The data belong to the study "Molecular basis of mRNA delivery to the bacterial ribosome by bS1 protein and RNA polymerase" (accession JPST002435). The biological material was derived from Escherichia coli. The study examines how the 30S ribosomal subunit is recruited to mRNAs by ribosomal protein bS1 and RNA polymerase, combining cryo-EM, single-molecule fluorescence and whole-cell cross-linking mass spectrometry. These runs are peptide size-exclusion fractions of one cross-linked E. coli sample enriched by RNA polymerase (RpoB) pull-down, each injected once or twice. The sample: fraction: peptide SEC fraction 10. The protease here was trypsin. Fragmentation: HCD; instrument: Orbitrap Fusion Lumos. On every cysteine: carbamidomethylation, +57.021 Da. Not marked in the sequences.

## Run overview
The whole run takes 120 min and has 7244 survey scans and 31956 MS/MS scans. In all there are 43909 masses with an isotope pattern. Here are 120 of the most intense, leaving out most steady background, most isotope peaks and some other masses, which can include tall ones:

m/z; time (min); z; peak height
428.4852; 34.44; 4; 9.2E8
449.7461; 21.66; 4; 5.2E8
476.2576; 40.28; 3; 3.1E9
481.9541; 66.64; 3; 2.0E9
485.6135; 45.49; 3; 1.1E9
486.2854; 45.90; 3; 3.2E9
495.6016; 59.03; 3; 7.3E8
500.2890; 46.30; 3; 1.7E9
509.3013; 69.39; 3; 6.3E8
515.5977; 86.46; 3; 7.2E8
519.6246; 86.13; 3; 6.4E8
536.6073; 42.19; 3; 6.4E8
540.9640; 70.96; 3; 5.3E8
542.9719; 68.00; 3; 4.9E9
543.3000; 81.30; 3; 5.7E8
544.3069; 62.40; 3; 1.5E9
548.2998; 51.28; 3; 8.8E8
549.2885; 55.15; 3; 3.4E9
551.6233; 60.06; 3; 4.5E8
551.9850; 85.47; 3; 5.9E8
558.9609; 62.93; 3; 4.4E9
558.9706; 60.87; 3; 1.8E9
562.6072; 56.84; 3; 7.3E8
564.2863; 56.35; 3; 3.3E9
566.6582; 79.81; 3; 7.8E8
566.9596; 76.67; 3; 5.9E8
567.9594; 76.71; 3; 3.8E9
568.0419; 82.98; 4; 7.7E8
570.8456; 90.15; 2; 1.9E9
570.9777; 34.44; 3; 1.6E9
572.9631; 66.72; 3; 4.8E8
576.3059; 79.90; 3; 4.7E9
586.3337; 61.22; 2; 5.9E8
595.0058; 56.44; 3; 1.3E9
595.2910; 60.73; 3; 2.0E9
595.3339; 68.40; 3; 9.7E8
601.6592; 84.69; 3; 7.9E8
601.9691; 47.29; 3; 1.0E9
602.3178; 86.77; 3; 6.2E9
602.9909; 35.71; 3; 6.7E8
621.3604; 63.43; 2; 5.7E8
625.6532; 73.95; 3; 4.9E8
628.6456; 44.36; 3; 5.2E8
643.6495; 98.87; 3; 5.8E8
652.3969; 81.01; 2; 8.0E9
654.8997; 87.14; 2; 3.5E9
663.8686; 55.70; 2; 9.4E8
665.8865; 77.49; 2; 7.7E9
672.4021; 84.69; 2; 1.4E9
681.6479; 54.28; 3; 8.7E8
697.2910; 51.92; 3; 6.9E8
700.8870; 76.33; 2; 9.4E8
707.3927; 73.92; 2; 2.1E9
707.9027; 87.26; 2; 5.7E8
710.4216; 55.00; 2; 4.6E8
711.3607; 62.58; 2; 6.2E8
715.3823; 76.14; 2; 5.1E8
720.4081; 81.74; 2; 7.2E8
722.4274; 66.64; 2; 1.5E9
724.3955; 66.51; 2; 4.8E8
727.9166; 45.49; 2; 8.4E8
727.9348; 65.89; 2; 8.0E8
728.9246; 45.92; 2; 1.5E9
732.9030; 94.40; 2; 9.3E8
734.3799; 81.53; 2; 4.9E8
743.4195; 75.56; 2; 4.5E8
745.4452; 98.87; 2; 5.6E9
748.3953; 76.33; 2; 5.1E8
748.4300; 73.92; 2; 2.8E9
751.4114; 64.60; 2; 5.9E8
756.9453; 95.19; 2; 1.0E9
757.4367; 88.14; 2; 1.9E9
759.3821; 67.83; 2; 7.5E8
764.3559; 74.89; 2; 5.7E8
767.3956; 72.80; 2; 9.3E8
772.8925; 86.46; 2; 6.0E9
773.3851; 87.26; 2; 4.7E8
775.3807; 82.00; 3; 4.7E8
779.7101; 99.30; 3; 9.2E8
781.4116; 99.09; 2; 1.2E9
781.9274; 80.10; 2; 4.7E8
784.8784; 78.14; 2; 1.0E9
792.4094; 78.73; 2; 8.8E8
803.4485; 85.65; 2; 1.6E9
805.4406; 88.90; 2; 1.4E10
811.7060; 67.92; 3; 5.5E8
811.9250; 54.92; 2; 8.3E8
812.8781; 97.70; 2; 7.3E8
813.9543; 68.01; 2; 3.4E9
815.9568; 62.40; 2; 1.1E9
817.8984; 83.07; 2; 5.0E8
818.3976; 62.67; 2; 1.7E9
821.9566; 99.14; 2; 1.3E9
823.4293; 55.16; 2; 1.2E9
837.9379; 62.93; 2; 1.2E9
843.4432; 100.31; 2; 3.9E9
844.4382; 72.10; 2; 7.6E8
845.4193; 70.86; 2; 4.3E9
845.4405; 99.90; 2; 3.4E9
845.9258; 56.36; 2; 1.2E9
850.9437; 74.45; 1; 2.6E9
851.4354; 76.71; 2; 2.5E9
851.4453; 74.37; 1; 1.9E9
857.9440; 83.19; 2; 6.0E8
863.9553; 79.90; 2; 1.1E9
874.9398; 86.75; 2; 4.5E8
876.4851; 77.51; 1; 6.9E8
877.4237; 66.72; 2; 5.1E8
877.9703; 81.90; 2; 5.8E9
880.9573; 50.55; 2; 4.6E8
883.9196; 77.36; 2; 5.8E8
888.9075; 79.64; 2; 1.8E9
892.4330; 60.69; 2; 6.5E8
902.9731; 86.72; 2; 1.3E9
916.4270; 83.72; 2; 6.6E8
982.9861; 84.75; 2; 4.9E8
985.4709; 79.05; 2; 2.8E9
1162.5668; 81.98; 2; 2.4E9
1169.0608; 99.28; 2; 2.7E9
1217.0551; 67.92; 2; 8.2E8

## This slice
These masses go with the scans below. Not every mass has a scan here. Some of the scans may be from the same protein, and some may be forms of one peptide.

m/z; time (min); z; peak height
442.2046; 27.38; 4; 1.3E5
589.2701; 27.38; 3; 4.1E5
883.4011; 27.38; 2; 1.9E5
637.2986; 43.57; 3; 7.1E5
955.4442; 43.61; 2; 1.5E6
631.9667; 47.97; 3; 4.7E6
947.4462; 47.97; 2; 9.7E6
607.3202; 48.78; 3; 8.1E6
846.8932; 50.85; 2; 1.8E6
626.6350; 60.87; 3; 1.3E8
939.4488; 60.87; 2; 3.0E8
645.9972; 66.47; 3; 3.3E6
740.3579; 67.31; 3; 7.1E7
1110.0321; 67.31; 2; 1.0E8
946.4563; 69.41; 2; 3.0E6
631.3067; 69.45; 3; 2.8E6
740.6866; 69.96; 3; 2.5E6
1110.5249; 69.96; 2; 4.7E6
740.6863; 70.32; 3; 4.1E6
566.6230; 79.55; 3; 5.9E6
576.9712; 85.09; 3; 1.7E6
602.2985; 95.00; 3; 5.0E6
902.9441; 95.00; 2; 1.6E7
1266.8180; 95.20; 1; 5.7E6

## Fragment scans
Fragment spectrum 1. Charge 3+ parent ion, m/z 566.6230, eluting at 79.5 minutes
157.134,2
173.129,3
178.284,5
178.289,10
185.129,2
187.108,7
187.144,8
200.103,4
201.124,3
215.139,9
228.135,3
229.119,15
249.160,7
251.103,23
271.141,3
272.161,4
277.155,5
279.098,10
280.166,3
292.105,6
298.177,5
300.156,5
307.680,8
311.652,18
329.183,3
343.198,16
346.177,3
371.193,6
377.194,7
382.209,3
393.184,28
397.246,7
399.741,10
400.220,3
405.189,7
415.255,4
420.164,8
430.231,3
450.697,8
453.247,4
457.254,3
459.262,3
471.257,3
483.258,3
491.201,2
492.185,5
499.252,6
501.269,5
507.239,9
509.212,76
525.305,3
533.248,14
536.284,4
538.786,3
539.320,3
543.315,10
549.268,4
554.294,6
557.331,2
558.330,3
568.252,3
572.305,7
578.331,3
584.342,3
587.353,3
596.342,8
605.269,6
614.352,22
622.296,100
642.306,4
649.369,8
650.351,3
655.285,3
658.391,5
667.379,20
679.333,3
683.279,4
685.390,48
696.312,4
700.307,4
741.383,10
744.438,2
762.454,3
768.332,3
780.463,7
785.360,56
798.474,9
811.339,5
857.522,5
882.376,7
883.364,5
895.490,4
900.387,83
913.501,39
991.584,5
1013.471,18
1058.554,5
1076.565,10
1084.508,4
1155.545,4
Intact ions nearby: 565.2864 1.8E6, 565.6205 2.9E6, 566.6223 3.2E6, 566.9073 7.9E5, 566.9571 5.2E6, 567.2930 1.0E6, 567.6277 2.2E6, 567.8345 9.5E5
Candidate: ITTVQAAIDYIN(-nh3)GHQA (favoured) / ITTVQAAIDYINGHQ(-nh3)A (outside chance)
Source protein: Acyl carrier protein (acpP, P0A6B0), if the peptide is right
Peak annotations for the first candidate: {"int AI-CO": 157.134, "int TV-CO": 173.129, "int AI": 185.129, "a2": 187.144, "y2-H2O": 200.103, "int TV": 201.124, "b2": 215.139, "int VQ": 228.135, "int ID": 229.119, "int YI-CO": 249.160, "int DY-CO": 251.103, "int QAA": 271.141, "int YI": 277.155, "int DY": 279.098, "int N(-nh3)GH": 292.105, "b3-H2O": 298.177, "int AID": 300.156, "y6++": 311.652, "int TVQ": 329.183, "int AAID": 371.193, "y7++": 393.184, "b4-H2O": 397.246, "int TVQA": 400.220, "int IN(-nh3)GH": 405.189, "b4": 415.255, "int N(-nh3)GHQ": 420.164, "int TTVQ": 430.231, "y8++": 450.697, "y5-NH3": 492.185, "y9++": 507.239, "y5": 509.212, "b5-H2O": 525.305, "b5": 543.315, "b6-H2O": 596.342, "y6-NH3": 605.269, "b6": 614.352, "y6": 622.296, "y12++": 642.306, "b7-H2O": 667.379, "b7": 685.390, "y7-NH3": 768.332, "b8-H2O": 780.463, "y7": 785.360, "b8": 798.474, "y8-H2O": 882.376, "y8-NH3": 883.364, "b9-H2O": 895.490, "y8": 900.387, "b9": 913.501, "y9": 1013.471, "b10-H2O": 1058.554, "b10": 1076.565, "y10": 1084.508, "y11": 1155.545}

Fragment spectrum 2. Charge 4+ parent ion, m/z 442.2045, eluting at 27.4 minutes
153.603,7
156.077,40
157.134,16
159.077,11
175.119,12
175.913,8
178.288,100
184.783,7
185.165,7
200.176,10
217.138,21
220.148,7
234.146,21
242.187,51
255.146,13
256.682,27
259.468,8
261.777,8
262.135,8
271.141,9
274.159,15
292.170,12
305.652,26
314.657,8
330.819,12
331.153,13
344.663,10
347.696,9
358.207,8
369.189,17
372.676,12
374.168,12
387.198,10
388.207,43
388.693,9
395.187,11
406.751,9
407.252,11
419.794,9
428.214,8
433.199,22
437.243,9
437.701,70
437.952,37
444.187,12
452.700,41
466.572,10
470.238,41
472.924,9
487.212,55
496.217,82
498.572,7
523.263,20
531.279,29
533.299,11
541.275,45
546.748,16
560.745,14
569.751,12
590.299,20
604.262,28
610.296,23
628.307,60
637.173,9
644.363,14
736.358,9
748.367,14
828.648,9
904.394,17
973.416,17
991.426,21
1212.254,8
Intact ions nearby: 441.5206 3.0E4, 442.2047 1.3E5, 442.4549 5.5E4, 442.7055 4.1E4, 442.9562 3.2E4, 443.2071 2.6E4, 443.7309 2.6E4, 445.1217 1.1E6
Candidate: LHHANDTDSFSATNVH (secure)
Source protein: Mlc titration factor A (mtfA, Q8X8V8)
Peak annotations: {"y1": 156.077, "int SA": 159.077, "y2": 255.146, "y5-H2O++": 262.135, "y5++": 271.141, "y6-H2O++": 305.652, "y6++": 314.657, "b6++": 344.663, "y3": 369.189, "int SATN": 374.168, "b3": 388.207, "b7++": 395.187, "p-H2O++++": 437.701, "p-NH3++++": 437.952, "b8-NH3++": 444.187, "b8++": 452.700, "y4": 470.238, "b9-H2O++": 487.212, "b9++": 496.217, "y5-H2O": 523.263, "y5": 541.275, "b10-H2O++": 560.745, "b10++": 569.751, "b11-H2O++": 604.262, "y6-H2O": 610.296, "y6": 628.307, "b8": 904.394, "b9-H2O": 973.416, "b9": 991.426}

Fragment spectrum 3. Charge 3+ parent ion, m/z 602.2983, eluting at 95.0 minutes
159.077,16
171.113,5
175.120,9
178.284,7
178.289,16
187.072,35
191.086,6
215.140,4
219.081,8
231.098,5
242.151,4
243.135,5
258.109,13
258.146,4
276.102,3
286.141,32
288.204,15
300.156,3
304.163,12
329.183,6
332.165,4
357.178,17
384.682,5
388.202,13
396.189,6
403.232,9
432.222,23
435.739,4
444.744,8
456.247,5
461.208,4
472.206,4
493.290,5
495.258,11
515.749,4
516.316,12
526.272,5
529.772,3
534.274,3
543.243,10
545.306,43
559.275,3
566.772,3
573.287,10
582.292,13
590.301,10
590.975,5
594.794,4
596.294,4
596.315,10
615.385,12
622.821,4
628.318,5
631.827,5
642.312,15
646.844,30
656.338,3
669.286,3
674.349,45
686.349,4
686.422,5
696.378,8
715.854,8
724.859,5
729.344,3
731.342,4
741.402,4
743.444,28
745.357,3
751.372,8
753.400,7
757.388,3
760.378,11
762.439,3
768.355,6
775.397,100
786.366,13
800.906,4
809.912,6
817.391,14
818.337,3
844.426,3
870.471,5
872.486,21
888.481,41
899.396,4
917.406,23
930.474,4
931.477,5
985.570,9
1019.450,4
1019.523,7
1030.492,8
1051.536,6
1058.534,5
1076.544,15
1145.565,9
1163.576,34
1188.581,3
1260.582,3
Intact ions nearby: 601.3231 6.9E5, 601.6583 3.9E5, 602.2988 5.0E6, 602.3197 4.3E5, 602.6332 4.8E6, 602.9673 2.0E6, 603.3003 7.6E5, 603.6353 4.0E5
Candidate: GEVADAVSGMLTELQER (secure)
Source protein: Tryptophan--tRNA ligase (trpS, P67589)
Peak annotations: {"a2": 159.077, "int VA": 171.113, "y1": 175.120, "b2": 187.072, "int LT": 215.140, "int TE": 231.098, "int LQ": 242.151, "int EL": 243.135, "int QE": 258.109, "a3": 258.146, "int SGM": 276.102, "b3": 286.141, "int EVA": 300.156, "y2": 304.163, "a4": 329.183, "b4": 357.178, "y6++": 388.202, "y3": 432.222, "y7-H2O++": 435.739, "y7++": 444.744, "b5": 472.206, "y9-H2O++": 529.772, "b6": 543.243, "y4": 545.306, "y10-H2O++": 573.287, "y10++": 582.292, "p-H2O+++": 596.294, "y11-H2O++": 622.821, "y11++": 631.827, "b7": 642.312, "y5-H2O": 656.338, "y5": 674.349, "y13-H2O++": 715.854, "y13++": 724.859, "b8": 729.344, "y14-H2O++": 751.372, "y6-H2O": 757.388, "y14++": 760.378, "b9-H2O": 768.355, "y6": 775.397, "b9": 786.366, "y15-H2O++": 800.906, "y15++": 809.912, "y7-H2O": 870.471, "y7": 888.481, "b10-H2O": 899.396, "b10": 917.406, "y8": 1019.523, "b11": 1030.492, "y9-H2O": 1058.534, "y9": 1076.544, "y10-H2O": 1145.565, "y10": 1163.576, "b13": 1260.582}
Likely co-fragmented peptide: ERAEISMLEGAVLDIR (3+, m/z 601.32): y2 288.204, y3 403.232, y4 516.316, y5 615.385, b6 686.349, y6 686.422, y7 743.444, b7 817.391, y8 872.486, b8 930.474, y9 985.570

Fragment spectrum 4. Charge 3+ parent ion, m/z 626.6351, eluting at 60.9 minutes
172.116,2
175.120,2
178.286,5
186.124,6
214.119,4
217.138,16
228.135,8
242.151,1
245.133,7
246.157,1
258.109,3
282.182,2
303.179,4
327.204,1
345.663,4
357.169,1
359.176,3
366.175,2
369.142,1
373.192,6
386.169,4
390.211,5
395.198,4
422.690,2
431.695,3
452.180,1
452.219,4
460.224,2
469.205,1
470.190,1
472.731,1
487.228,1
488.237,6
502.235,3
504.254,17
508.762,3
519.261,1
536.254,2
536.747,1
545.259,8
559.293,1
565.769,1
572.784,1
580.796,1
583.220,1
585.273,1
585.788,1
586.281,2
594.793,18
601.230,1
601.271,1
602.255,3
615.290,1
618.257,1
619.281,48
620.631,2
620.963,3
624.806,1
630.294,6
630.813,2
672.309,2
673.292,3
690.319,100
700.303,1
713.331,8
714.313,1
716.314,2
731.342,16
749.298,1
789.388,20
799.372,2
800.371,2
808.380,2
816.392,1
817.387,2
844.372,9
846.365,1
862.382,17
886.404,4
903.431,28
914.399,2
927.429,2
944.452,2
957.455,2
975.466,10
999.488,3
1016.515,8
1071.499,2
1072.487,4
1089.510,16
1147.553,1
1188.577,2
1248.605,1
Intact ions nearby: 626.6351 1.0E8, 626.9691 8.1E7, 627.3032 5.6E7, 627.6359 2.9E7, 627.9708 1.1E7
Candidate: MIQEQTMLNVADNSGAR (secure)
Source protein: Large ribosomal subunit protein uL14 (rplN, P0ADY5)
Peak annotations: {"y1": 175.120, "int NV-CO": 186.124, "int NV": 214.119, "a2": 217.138, "int LN": 228.135, "int IQ": 242.151, "b2": 245.133, "y2": 246.157, "int QE": 258.109, "y3": 303.179, "int LNV": 327.204, "y7++": 345.663, "int MLN": 359.176, "b3": 373.192, "int QEQ": 386.169, "y4": 390.211, "y8++": 395.198, "y9++": 452.219, "int TMLN": 460.224, "y5-NH3": 487.228, "b4": 502.235, "y5": 504.254, "y10++": 508.762, "y15+++": 545.259, "y11-NH3++": 565.769, "y6-H2O": 601.271, "y6-NH3": 602.255, "y6": 619.281, "p-H2O+++": 620.631, "p-NH3+++": 620.963, "y12++": 624.806, "b5": 630.294, "y7-H2O": 672.309, "y7-NH3": 673.292, "y7": 690.319, "b6-H2O": 713.331, "b6-NH3": 714.313, "b6": 731.342, "y8": 789.388, "y15-H2O++": 808.380, "y15++": 817.387, "b7-H2O": 844.372, "b7": 862.382, "y9-NH3": 886.404, "y9": 903.431, "b8-H2O": 957.455, "b8": 975.466, "y10-NH3": 999.488, "y10": 1016.515, "b9-H2O": 1071.499, "b9-NH3": 1072.487, "b9": 1089.510, "y11": 1147.553, "b10": 1188.577, "y12": 1248.605}

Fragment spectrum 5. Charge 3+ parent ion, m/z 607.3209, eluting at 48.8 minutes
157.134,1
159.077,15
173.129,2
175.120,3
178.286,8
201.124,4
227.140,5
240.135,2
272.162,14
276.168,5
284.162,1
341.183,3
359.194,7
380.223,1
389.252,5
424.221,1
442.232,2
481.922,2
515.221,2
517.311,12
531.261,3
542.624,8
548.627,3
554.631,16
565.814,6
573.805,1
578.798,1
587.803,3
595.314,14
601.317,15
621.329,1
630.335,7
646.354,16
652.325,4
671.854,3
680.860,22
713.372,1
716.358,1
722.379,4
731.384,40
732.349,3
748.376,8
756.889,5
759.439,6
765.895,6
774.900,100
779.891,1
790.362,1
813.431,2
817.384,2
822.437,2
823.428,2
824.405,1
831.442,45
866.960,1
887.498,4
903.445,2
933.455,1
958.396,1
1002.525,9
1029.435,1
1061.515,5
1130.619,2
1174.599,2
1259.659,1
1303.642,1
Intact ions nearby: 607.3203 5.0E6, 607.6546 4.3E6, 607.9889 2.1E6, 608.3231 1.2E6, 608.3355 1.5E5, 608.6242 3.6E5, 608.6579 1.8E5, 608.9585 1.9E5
Candidate: SALSTTEKDQLEQITR (secure)
Source protein: Transcriptional repressor MprA (mprA, P0ACS1)
Peak annotations: {"b2": 159.077, "int LS-CO": 173.129, "y1": 175.120, "int LS": 201.124, "b3": 272.162, "y2": 276.168, "b4-H2O": 341.183, "b4": 359.194, "y6++": 380.223, "y3": 389.252, "b5-H2O": 442.232, "y4": 517.311, "b10++": 531.261, "y14+++": 554.631, "y9++": 565.814, "b11-H2O++": 578.798, "b11++": 587.803, "p-H2O+++": 601.317, "y10-H2O++": 621.329, "y10++": 630.335, "y5": 646.354, "b12++": 652.325, "y11-H2O++": 671.854, "y11++": 680.860, "b13++": 716.358, "y12-H2O++": 722.379, "y12++": 731.384, "y6": 759.439, "y13-H2O++": 765.895, "y13++": 774.900, "y14-H2O++": 822.437, "b15++": 823.428, "y14++": 831.442, "y15++": 866.960, "y7": 887.498, "b9": 933.455, "y8": 1002.525, "b10": 1061.515, "y9": 1130.619, "b11": 1174.599, "y10": 1259.659, "b12": 1303.642}

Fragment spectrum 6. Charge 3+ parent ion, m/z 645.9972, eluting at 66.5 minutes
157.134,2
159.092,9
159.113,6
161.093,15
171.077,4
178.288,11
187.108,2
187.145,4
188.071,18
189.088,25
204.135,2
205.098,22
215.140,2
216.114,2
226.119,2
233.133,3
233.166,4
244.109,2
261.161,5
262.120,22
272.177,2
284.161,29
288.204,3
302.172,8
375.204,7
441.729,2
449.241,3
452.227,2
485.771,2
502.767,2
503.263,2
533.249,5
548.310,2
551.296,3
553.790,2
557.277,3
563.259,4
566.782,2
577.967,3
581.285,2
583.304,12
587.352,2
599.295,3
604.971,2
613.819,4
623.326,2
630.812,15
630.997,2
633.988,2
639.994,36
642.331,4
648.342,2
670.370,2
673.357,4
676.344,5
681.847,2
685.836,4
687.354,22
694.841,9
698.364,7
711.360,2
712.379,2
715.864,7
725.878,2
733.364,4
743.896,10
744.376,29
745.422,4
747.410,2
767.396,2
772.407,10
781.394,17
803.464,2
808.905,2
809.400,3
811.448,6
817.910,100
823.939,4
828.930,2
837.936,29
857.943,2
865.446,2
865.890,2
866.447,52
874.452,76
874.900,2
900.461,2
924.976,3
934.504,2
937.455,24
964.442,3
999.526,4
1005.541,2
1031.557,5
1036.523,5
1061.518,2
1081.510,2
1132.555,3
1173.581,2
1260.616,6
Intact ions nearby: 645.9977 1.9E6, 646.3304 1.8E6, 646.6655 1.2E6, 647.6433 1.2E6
Candidate: STIFVQSHVPEHAQLGW (secure)
Source protein: Tryptophan--tRNA ligase (trpS, P67589)
Peak annotations: {"immonium W": 159.092, "a2": 161.093, "b2-H2O": 171.077, "int TI-CO": 187.145, "b2": 189.088, "y1": 205.098, "int TI": 215.140, "int IF-CO": 233.166, "y2-H2O": 244.109, "int IF": 261.161, "y2": 262.120, "b3-H2O": 284.161, "b3": 302.172, "y3": 375.204, "b8-H2O++": 441.729, "b4": 449.241, "int VQSH": 452.227, "y4": 503.263, "b5": 548.310, "y5-NH3": 557.277, "int PEHAQ": 563.259, "y15+++": 583.304, "y11++": 630.812, "p-H2O+++": 639.994, "int PEHAQL": 676.344, "b12++": 681.847, "y12-H2O++": 685.836, "y12++": 694.841, "y6": 711.360, "y13++": 744.376, "b14++": 781.394, "y14-H2O++": 808.905, "y14-NH3++": 809.400, "y14++": 817.910, "b15-H2O++": 828.930, "b15++": 837.936, "y15-H2O++": 865.446, "b16++": 866.447, "y15++": 874.452, "b8": 900.461, "y16++": 924.976, "y8": 937.455, "b9": 999.526, "y9": 1036.523, "y10": 1173.581, "y11": 1260.616}

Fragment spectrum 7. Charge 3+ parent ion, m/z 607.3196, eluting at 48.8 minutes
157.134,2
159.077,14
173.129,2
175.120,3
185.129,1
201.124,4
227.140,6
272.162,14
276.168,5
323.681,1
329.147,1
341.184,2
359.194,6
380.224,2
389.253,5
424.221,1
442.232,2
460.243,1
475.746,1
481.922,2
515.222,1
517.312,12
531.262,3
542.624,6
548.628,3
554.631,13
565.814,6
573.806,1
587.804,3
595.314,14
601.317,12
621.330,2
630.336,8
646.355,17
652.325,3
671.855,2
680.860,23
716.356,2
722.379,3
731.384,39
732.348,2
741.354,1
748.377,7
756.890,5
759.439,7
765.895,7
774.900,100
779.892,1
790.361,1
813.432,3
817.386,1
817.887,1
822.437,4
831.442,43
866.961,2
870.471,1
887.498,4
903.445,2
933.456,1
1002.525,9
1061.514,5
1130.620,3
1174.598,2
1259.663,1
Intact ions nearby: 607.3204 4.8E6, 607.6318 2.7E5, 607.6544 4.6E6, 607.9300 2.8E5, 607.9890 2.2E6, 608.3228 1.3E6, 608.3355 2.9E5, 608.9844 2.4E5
The same precursor as scan 5 and at about the same time. Recurring here: scan 5's y10, y10++, y11++, y12++, y13++, y14++, y14+++ and y15++.
Candidate: SALSTTEKDQLEQITR (secure)
Source protein: Transcriptional repressor MprA (mprA, P0ACS1)
Peak annotations: {"int AL-CO": 157.134, "b2": 159.077, "int LS-CO": 173.129, "y1": 175.120, "int AL": 185.129, "int LS": 201.124, "b3": 272.162, "y2": 276.168, "y5++": 323.681, "b4-H2O": 341.184, "b4": 359.194, "y6++": 380.224, "y3": 389.253, "b5-H2O": 442.232, "b5": 460.243, "y4": 517.312, "b10++": 531.262, "y14+++": 554.631, "y9++": 565.814, "b11++": 587.804, "p-H2O+++": 601.317, "y10-H2O++": 621.330, "y10++": 630.336, "y5": 646.355, "b12++": 652.325, "y11-H2O++": 671.855, "y11++": 680.860, "b13++": 716.356, "y12-H2O++": 722.379, "y12++": 731.384, "y6": 759.439, "y13-H2O++": 765.895, "y13++": 774.900, "y14-H2O++": 822.437, "y14++": 831.442, "y15++": 866.961, "y7-NH3": 870.471, "y7": 887.498, "b9": 933.456, "y8": 1002.525, "b10": 1061.514, "y9": 1130.620, "b11": 1174.598, "y10": 1259.663}

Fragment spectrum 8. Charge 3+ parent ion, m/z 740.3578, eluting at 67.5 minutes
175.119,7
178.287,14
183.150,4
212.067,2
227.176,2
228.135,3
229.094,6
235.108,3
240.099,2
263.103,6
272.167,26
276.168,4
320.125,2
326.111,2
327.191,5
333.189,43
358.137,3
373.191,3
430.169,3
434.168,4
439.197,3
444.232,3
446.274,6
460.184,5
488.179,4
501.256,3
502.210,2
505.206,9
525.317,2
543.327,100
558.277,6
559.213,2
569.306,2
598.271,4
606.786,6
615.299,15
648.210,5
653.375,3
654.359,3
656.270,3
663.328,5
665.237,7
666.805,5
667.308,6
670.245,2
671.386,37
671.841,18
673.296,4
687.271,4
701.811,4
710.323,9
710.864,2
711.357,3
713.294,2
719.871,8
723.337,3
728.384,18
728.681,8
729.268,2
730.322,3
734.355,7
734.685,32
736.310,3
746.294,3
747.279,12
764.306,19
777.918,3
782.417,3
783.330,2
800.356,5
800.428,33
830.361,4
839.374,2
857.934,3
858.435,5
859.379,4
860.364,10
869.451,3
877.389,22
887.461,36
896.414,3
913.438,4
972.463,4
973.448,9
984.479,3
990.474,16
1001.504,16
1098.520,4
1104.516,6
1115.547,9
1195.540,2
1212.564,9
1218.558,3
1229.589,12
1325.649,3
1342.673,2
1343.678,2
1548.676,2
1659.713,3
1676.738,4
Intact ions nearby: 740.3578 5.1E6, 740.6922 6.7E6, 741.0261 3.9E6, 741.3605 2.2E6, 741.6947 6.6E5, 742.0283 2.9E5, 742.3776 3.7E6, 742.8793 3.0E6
Candidate: FDGNACVLLNNNSEQPIGTR (secure)
Source protein: Large ribosomal subunit protein uL14 (rplN, P0ADY5)
Peak annotations: {"y1": 175.119, "int LL": 227.176, "int LN": 228.135, "int NN": 229.094, "a2": 235.108, "b2": 263.103, "y5++": 272.167, "y2": 276.168, "b3": 320.125, "y6-H2O++": 327.191, "y3": 333.189, "int DGNA": 358.137, "int CVL": 373.191, "int NNNS": 430.169, "b4": 434.168, "y8++": 444.232, "y4": 446.274, "b5-NH3": 488.179, "y9++": 501.256, "b5": 505.206, "y5-H2O": 525.317, "y5": 543.327, "y10++": 558.277, "y11-NH3++": 606.786, "y11++": 615.299, "b6-NH3": 648.210, "y6-H2O": 653.375, "y6-NH3": 654.359, "y12-NH3++": 663.328, "b6": 665.237, "y6": 671.386, "y12++": 671.841, "y13-NH3++": 719.871, "y13++": 728.384, "p-H2O+++": 734.355, "p-NH3+++": 734.685, "a7": 736.310, "b7-H2O": 746.294, "b7-NH3": 747.279, "b7": 764.306, "y14++": 777.918, "y7-H2O": 782.417, "y7": 800.428, "y15++": 857.934, "y15++ isotope": 858.435, "b8-H2O": 859.379, "b8-NH3": 860.364, "y8-H2O": 869.451, "b8": 877.389, "y8": 887.461, "b9-H2O": 972.463, "b9-NH3": 973.448, "y9-NH3": 984.479, "b9": 990.474, "y9": 1001.504, "y10-NH3": 1098.520, "b10": 1104.516, "y10": 1115.547, "y11-NH3": 1212.564, "b11": 1218.558, "y11": 1229.589, "y12-NH3": 1325.649, "y12": 1342.673, "y12 isotope": 1343.678, "b14": 1548.676, "b15-NH3": 1659.713, "b15": 1676.738}

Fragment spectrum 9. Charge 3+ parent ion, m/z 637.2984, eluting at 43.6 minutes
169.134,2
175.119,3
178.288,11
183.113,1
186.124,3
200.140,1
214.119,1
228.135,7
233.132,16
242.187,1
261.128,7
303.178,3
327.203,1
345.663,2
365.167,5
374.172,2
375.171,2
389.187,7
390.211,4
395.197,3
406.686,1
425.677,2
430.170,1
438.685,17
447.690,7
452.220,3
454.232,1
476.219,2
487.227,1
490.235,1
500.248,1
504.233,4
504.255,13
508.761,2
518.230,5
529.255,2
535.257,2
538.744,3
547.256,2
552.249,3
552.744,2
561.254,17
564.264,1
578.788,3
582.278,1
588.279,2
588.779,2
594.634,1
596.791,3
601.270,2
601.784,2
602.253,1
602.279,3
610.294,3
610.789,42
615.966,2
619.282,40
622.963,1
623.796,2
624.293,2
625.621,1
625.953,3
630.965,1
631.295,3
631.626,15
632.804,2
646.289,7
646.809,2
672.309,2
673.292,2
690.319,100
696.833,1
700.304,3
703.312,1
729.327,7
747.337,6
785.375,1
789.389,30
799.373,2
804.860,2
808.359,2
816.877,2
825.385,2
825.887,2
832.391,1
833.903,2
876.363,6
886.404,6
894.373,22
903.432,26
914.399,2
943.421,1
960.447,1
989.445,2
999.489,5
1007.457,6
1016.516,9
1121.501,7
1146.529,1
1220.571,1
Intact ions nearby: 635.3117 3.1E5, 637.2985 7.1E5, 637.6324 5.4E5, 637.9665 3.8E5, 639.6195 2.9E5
Compared with scan 4, this peptide measures about 31.99 Da heavier. The peaks in common include that scan's y7, y7++, y8, y8++, y9, y9++, y10 and y10++. Shifted by that mass: that scan's b7 to 894.373, b8 to 1007.457, b9 to 1121.501, b10 to 1220.571.
Candidate: M(ox)IQEQTM(ox)LNVADNSGAR (secure)
Source protein: Large ribosomal subunit protein uL14 (rplN, P0ADY5)
Peak annotations: {"y1": 175.119, "int NV-CO": 186.124, "int LN-CO": 200.140, "int NV": 214.119, "int LN": 228.135, "a2": 233.132, "b2": 261.128, "y3": 303.178, "int LNV": 327.203, "y7++": 345.663, "int M(ox)LN": 375.171, "b3": 389.187, "y4": 390.211, "y8++": 395.197, "y9++": 452.220, "b4-CH4SO": 454.232, "int TM(ox)LN": 476.219, "y5-NH3": 487.227, "a4": 490.235, "y10-NH3++": 500.248, "y5": 504.255, "y10++": 508.761, "b4": 518.230, "y11++": 582.278, "y6-H2O": 601.270, "y6-NH3": 602.253, "p-CH4SO+++": 615.966, "y6": 619.282, "y12-H2O++": 623.796, "y12-NH3++": 624.293, "p-H2O+++": 631.295, "p-NH3+++": 631.626, "y12++": 632.804, "b5": 646.289, "y7-H2O": 672.309, "y7-NH3": 673.292, "y7": 690.319, "y13++": 696.833, "b6-H2O": 729.327, "b6": 747.337, "y8": 789.389, "y15-NH3++": 816.877, "y15++": 825.385, "y15++ isotope": 825.887, "b7-H2O": 876.363, "y9-NH3": 886.404, "b7": 894.373, "y9": 903.432, "b8-H2O": 989.445, "y10-NH3": 999.489, "b8": 1007.457, "y10": 1016.516, "b9": 1121.501, "y11-NH3": 1146.529, "b10": 1220.571}

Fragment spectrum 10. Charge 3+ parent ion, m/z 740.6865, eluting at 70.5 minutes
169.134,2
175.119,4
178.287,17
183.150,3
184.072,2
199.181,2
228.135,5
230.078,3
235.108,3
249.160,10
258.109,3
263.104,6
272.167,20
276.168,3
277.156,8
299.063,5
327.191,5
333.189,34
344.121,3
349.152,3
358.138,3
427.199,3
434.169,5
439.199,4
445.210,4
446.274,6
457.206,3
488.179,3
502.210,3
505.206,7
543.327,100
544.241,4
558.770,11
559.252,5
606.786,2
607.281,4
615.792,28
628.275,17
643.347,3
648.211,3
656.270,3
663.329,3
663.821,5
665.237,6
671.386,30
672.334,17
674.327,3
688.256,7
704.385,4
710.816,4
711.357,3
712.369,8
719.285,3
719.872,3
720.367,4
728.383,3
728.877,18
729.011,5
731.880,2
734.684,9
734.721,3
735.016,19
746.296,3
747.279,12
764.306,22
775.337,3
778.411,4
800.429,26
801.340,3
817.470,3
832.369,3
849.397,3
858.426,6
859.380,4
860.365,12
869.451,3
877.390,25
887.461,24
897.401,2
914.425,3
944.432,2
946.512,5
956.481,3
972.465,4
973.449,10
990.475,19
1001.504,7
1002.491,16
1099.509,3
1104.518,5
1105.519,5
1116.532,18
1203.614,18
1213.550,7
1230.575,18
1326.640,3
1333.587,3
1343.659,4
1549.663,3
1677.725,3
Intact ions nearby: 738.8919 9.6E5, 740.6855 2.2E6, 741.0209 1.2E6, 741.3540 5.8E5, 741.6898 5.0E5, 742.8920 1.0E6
Relative to scan 8, the neutral mass is about 0.99 Da heavier. Shared peaks include scan 8's y2, y3, y4, y5, y5++, y6, y7 and y8. Shifted by that mass, divided by the ion's charge: that scan's b14 to 1549.663, b15 to 1677.725, y9 to 1002.491, y10 to 1116.532, y10++ to 558.770.
Candidate: FDGNACVLLNNN(deam)SEQPIGTR (favoured) / FDGNACVLLNN(deam)NSEQPIGTR (outside chance)
Source protein: Large ribosomal subunit protein uL14 (rplN, P0ADY5)
Peak annotations for the first candidate: {"y1": 175.119, "int LN": 228.135, "int NN(deam)": 230.078, "a2": 235.108, "int EQ": 258.109, "b2": 263.104, "y5++": 272.167, "y2": 276.168, "y6-H2O++": 327.191, "y3": 333.189, "int NNN(deam)": 344.121, "int DGNA": 358.138, "b4": 434.169, "y4": 446.274, "int LNNN(deam)": 457.206, "b5-NH3": 488.179, "b5": 505.206, "y5": 543.327, "y10++": 558.770, "y11-H2O++": 606.786, "y11-NH3++": 607.281, "y11++": 615.792, "b6-NH3": 648.211, "y12-H2O++": 663.329, "y12-NH3++": 663.821, "b6": 665.237, "y6": 671.386, "y12++": 672.334, "y13-H2O++": 719.872, "y13-NH3++": 720.367, "y13++": 728.877, "p-H2O+++": 734.684, "p-NH3+++": 735.016, "b7-H2O": 746.296, "b7-NH3": 747.279, "b7": 764.306, "y14++": 778.411, "y7": 800.429, "a8": 849.397, "y15++": 858.426, "b8-H2O": 859.380, "b8-NH3": 860.365, "y8-H2O": 869.451, "b8": 877.390, "y8": 887.461, "b9-H2O": 972.465, "b9-NH3": 973.449, "b9": 990.475, "y9": 1002.491, "y10-NH3": 1099.509, "b10": 1104.518, "b10 isotope": 1105.519, "y10": 1116.532, "y11-NH3": 1213.550, "y11": 1230.575, "y12-NH3": 1326.640, "b12": 1333.587, "y12": 1343.659, "b14": 1549.663, "b15": 1677.725}

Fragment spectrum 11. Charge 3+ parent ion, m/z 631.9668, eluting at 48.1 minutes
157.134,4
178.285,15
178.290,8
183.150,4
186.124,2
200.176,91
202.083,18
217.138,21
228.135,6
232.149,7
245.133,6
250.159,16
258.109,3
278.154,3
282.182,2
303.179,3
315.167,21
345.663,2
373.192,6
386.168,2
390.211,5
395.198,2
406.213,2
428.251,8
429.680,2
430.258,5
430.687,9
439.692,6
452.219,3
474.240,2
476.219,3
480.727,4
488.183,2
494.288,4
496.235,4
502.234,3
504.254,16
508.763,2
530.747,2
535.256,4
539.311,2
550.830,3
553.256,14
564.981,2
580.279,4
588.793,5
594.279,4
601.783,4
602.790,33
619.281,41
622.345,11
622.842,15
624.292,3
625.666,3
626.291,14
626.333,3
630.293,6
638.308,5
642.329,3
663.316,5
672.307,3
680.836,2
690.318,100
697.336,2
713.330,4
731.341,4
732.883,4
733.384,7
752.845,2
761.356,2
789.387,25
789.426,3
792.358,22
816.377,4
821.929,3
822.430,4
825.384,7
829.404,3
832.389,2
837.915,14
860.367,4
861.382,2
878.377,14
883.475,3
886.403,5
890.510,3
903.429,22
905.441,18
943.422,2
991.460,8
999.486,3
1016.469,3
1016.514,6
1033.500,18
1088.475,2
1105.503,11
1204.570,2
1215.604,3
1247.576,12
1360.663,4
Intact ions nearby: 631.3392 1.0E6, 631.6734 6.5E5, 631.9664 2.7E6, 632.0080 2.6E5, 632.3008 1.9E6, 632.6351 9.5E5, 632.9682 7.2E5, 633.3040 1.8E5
Relative to scan 9, this peptide measures about 15.99 Da lighter. Recurring here: scan 9's y7++, y8, y8++, y9, y9++, y10, y10++ and y15++. Moved by the same mass: scan 9's b2 to 245.133, b3 to 373.192, b4 to 502.234, b5 to 630.293, b6 to 731.341.
Candidate: MIQEQTM(ox)LNVADNSGAR (secure)
Source protein: Large ribosomal subunit protein uL14 (rplN, P0ADY5)
Peak annotations: {"int NS": 202.083, "a2": 217.138, "int LN": 228.135, "b2": 245.133, "int QE": 258.109, "y3": 303.179, "y7++": 345.663, "b3": 373.192, "int QEQ": 386.168, "y4": 390.211, "y8++": 395.198, "y9++": 452.219, "a4": 474.240, "int TM(ox)LN": 476.219, "b4": 502.234, "y5": 504.254, "y10++": 508.763, "y6": 619.281, "y12-NH3++": 624.292, "p-NH3+++": 626.291, "b5": 630.293, "y7-H2O": 672.307, "y7": 690.318, "b6-H2O": 713.330, "b6": 731.341, "y14-NH3++": 752.845, "y14++": 761.356, "y8": 789.387, "y15-H2O++": 816.377, "y15++": 825.384, "b7-H2O": 860.367, "b7": 878.377, "y9-NH3": 886.403, "y9": 903.429, "b8": 991.460, "y10-NH3": 999.486, "y10": 1016.514, "b9-NH3": 1088.475, "b9": 1105.503, "b10": 1204.570, "y12-NH3": 1247.576}

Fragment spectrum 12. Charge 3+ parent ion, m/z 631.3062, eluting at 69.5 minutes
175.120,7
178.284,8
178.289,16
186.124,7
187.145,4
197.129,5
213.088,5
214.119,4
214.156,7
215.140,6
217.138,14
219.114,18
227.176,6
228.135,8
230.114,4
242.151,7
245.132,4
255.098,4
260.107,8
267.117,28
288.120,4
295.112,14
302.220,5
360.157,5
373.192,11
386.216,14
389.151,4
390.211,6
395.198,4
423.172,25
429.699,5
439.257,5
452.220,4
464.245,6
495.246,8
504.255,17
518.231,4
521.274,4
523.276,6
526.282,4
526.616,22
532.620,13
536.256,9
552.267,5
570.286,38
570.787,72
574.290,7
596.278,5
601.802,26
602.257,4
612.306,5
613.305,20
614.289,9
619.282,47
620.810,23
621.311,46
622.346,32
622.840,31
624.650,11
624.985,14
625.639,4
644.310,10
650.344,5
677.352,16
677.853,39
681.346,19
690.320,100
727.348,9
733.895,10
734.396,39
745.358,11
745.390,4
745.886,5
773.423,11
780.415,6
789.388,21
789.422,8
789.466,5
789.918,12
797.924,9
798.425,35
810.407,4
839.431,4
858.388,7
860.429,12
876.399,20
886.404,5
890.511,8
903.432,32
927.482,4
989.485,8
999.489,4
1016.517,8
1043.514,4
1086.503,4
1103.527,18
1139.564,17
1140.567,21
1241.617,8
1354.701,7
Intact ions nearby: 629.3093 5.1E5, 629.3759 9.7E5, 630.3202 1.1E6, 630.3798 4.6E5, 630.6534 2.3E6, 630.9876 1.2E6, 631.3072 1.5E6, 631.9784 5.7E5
Against scan 4, the neutral mass is about 14.01 Da heavier. Shared peaks include that scan's y5, y6, y7, y8, y8++, y9, y9++ and y10. Shifted by that mass: that scan's b5 to 644.310, b6 to 745.358, b7 to 876.399, b8 to 989.485, b9 to 1103.527.
Candidate: MIQE(me)QTMLNVADNSGAR (probable)
Source protein: Large ribosomal subunit protein uL14 (rplN, P0ADY5)
Peak annotations: {"y1": 175.120, "a2": 217.138, "b2": 245.132, "b3": 373.192, "y4": 390.211, "y8++": 395.198, "y9++": 452.220, "y5": 504.255, "y6-NH3": 602.257, "y6": 619.282, "b5": 644.310, "y7": 690.320, "b6-H2O": 727.348, "b6": 745.358, "y8": 789.388, "b7-H2O": 858.388, "b7": 876.399, "y9-NH3": 886.404, "y9": 903.432, "b8": 989.485, "y10-NH3": 999.489, "y10": 1016.517, "b9-NH3": 1086.503, "b9": 1103.527}

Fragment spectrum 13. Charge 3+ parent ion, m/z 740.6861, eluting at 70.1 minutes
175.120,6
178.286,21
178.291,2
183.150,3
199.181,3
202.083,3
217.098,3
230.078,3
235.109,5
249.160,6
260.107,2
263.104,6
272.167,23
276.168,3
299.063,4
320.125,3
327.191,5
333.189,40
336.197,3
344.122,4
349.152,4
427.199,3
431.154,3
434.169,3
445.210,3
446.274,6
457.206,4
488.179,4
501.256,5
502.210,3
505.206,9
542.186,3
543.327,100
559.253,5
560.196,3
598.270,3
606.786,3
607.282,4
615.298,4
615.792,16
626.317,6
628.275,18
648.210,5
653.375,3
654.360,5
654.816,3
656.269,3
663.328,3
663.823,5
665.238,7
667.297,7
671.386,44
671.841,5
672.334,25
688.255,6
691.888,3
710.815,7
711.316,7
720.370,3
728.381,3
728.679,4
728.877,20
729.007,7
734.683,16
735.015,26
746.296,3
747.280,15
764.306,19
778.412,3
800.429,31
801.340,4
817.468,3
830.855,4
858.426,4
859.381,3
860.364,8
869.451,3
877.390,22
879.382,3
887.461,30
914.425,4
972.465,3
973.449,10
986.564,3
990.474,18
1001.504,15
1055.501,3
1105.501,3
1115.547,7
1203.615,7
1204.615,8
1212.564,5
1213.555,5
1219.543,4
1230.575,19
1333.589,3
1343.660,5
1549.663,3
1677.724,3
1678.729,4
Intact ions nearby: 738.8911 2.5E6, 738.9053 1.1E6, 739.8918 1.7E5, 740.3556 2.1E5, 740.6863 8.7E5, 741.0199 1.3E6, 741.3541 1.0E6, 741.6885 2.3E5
Relative to scan 8, this peptide measures about 0.98 Da heavier. Shared peaks include scan 8's y5, y5++, y6, y7, y8, y9, y9++ and y10. Moved by the same mass: that scan's b10 to 1105.501, b11 to 1219.543, b14 to 1549.663, b15 to 1677.724, y11 to 1230.575.
Candidate: FDGNACVLLN(deam)NNSEQPIGTR (secure)
Source protein: Large ribosomal subunit protein uL14 (rplN, P0ADY5)
Peak annotations: {"y1": 175.120, "int NS": 202.083, "int N(deam)N": 230.078, "a2": 235.109, "int CV": 260.107, "b2": 263.104, "y5++": 272.167, "y2": 276.168, "b3": 320.125, "y6-H2O++": 327.191, "y3": 333.189, "y6++": 336.197, "int N(deam)NN": 344.122, "int N(deam)NNS": 431.154, "b4": 434.169, "y4": 446.274, "int LN(deam)NN": 457.206, "b5-NH3": 488.179, "y9++": 501.256, "b5": 505.206, "y5": 543.327, "y11-H2O++": 606.786, "y11-NH3++": 607.282, "y11++": 615.792, "b6-NH3": 648.210, "y6-H2O": 653.375, "y6-NH3": 654.360, "y12-H2O++": 663.328, "y12-NH3++": 663.823, "b6": 665.238, "y6": 671.386, "y12++": 672.334, "y13++": 728.877, "p-H2O+++": 734.683, "p-NH3+++": 735.015, "b7-H2O": 746.296, "b7-NH3": 747.280, "b7": 764.306, "y14++": 778.412, "y7": 800.429, "y15++": 858.426, "b8-H2O": 859.381, "b8-NH3": 860.364, "y8-H2O": 869.451, "b8": 877.390, "y8": 887.461, "b9-H2O": 972.465, "b9-NH3": 973.449, "b9": 990.474, "y9": 1001.504, "b10": 1105.501, "y10": 1115.547, "y11-H2O": 1212.564, "y11-NH3": 1213.555, "b11": 1219.543, "y11": 1230.575, "b12": 1333.589, "y12": 1343.660, "b14": 1549.663, "b15": 1677.724, "b15 isotope": 1678.729}

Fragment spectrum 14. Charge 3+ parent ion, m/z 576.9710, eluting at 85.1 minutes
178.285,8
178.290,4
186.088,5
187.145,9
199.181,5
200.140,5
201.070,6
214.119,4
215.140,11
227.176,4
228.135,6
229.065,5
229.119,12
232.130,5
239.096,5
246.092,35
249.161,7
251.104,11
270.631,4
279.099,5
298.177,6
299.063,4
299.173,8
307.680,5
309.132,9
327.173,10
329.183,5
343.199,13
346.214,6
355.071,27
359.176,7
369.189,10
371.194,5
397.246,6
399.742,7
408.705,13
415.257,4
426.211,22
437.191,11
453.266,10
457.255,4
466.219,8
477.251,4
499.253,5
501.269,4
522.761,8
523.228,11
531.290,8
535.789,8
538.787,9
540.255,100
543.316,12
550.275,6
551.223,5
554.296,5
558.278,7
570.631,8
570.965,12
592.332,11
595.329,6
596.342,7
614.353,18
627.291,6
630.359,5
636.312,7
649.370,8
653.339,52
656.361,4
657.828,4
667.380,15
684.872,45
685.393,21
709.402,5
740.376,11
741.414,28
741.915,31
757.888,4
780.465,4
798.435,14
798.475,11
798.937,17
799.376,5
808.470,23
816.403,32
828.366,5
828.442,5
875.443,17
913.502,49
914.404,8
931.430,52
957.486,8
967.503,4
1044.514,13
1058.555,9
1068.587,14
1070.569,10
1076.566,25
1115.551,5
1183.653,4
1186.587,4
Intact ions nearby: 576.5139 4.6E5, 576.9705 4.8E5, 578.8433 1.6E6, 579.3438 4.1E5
Candidate: unassigned

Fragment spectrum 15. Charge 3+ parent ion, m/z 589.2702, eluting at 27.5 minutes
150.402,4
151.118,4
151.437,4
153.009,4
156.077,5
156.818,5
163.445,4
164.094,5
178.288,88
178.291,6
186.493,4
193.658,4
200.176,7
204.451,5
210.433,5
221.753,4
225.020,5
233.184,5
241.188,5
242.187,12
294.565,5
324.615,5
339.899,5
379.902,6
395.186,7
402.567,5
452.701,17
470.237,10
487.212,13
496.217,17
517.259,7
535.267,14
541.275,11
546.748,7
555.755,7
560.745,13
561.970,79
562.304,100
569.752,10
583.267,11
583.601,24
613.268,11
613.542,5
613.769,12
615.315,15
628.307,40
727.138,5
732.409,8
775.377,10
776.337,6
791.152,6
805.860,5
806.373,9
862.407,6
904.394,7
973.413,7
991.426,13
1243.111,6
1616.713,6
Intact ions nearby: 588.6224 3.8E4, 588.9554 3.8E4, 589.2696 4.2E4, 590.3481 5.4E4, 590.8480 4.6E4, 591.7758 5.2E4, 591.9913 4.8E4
Same neutral mass as scan 2, at another charge and at about the same time. Shared peaks include scan 2's b8++, b9, b9++, b10++, y1, y4, y5 and y6.
Candidate: LHHANDTDSFSATNVH (probable)
Source protein: Mlc titration factor A (mtfA, Q8X8V8)
Peak annotations: {"y1": 156.077, "b7++": 395.186, "b8++": 452.701, "y4": 470.237, "b9-H2O++": 487.212, "b9++": 496.217, "y5": 541.275, "b10-H2O++": 560.745, "b10++": 569.752, "p-H2O+++": 583.267, "b11++": 613.268, "b11++ isotope": 613.769, "y6": 628.307, "y7": 775.377, "b15++": 805.860, "y8": 862.407, "b8": 904.394, "b9-H2O": 973.413, "b9": 991.426}

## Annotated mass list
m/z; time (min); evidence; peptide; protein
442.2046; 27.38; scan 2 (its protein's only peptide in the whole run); LHHANDTDSFSATNVH; mtfA (rests on one peptide)
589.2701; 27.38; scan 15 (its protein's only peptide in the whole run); LHHANDTDSFSATNVH; mtfA (rests on one peptide)
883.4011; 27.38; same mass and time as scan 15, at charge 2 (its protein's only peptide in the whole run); LHHANDTDSFSATNVH; mtfA (rests on one peptide)
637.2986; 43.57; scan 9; M(ox)IQEQTM(ox)LNVADNSGAR; rplN
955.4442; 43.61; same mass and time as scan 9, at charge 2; M(ox)IQEQTM(ox)LNVADNSGAR; rplN
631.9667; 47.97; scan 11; MIQEQTM(ox)LNVADNSGAR; rplN
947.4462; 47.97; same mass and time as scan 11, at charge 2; MIQEQTM(ox)LNVADNSGAR; rplN
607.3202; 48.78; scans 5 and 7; SALSTTEKDQLEQITR; mprA
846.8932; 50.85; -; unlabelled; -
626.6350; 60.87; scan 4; MIQEQTMLNVADNSGAR; rplN
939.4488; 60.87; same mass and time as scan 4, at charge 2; MIQEQTMLNVADNSGAR; rplN
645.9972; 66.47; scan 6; STIFVQSHVPEHAQLGW; trpS
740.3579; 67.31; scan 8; FDGNACVLLNNNSEQPIGTR; rplN
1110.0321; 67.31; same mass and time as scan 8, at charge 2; FDGNACVLLNNNSEQPIGTR; rplN
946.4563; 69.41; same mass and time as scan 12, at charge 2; MIQE(me)QTMLNVADNSGAR; rplN
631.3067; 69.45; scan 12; MIQE(me)QTMLNVADNSGAR; rplN
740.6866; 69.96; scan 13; FDGNACVLLN(deam)NNSEQPIGTR; rplN
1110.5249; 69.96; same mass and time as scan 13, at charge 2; FDGNACVLLN(deam)NNSEQPIGTR; rplN
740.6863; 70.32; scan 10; FDGNACVLLNNN(deam)SEQPIGTR (site uncertain); rplN
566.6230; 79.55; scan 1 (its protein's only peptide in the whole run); ITTVQAAIDYIN(-nh3)GHQA (uncertain); acpP, if the peptide is right (rests on one peptide)
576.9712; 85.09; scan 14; unlabelled; -
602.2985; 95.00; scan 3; GEVADAVSGMLTELQER; trpS
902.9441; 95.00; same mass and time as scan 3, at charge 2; GEVADAVSGMLTELQER; trpS
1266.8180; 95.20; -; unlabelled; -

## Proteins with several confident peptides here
- Scans 3 and 6: 2 peptides of Tryptophan--tRNA ligase (trpS, P67589). These scans cover residues 77-93 and 275-291 of its 334 residues.
- Scans 4, 8, 9, 10, 11, 12 and 13: 2 peptides of Large ribosomal subunit protein uL14 (rplN, P0ADY5). These scans cover residues 1-17 and 79-98 of its 123 residues.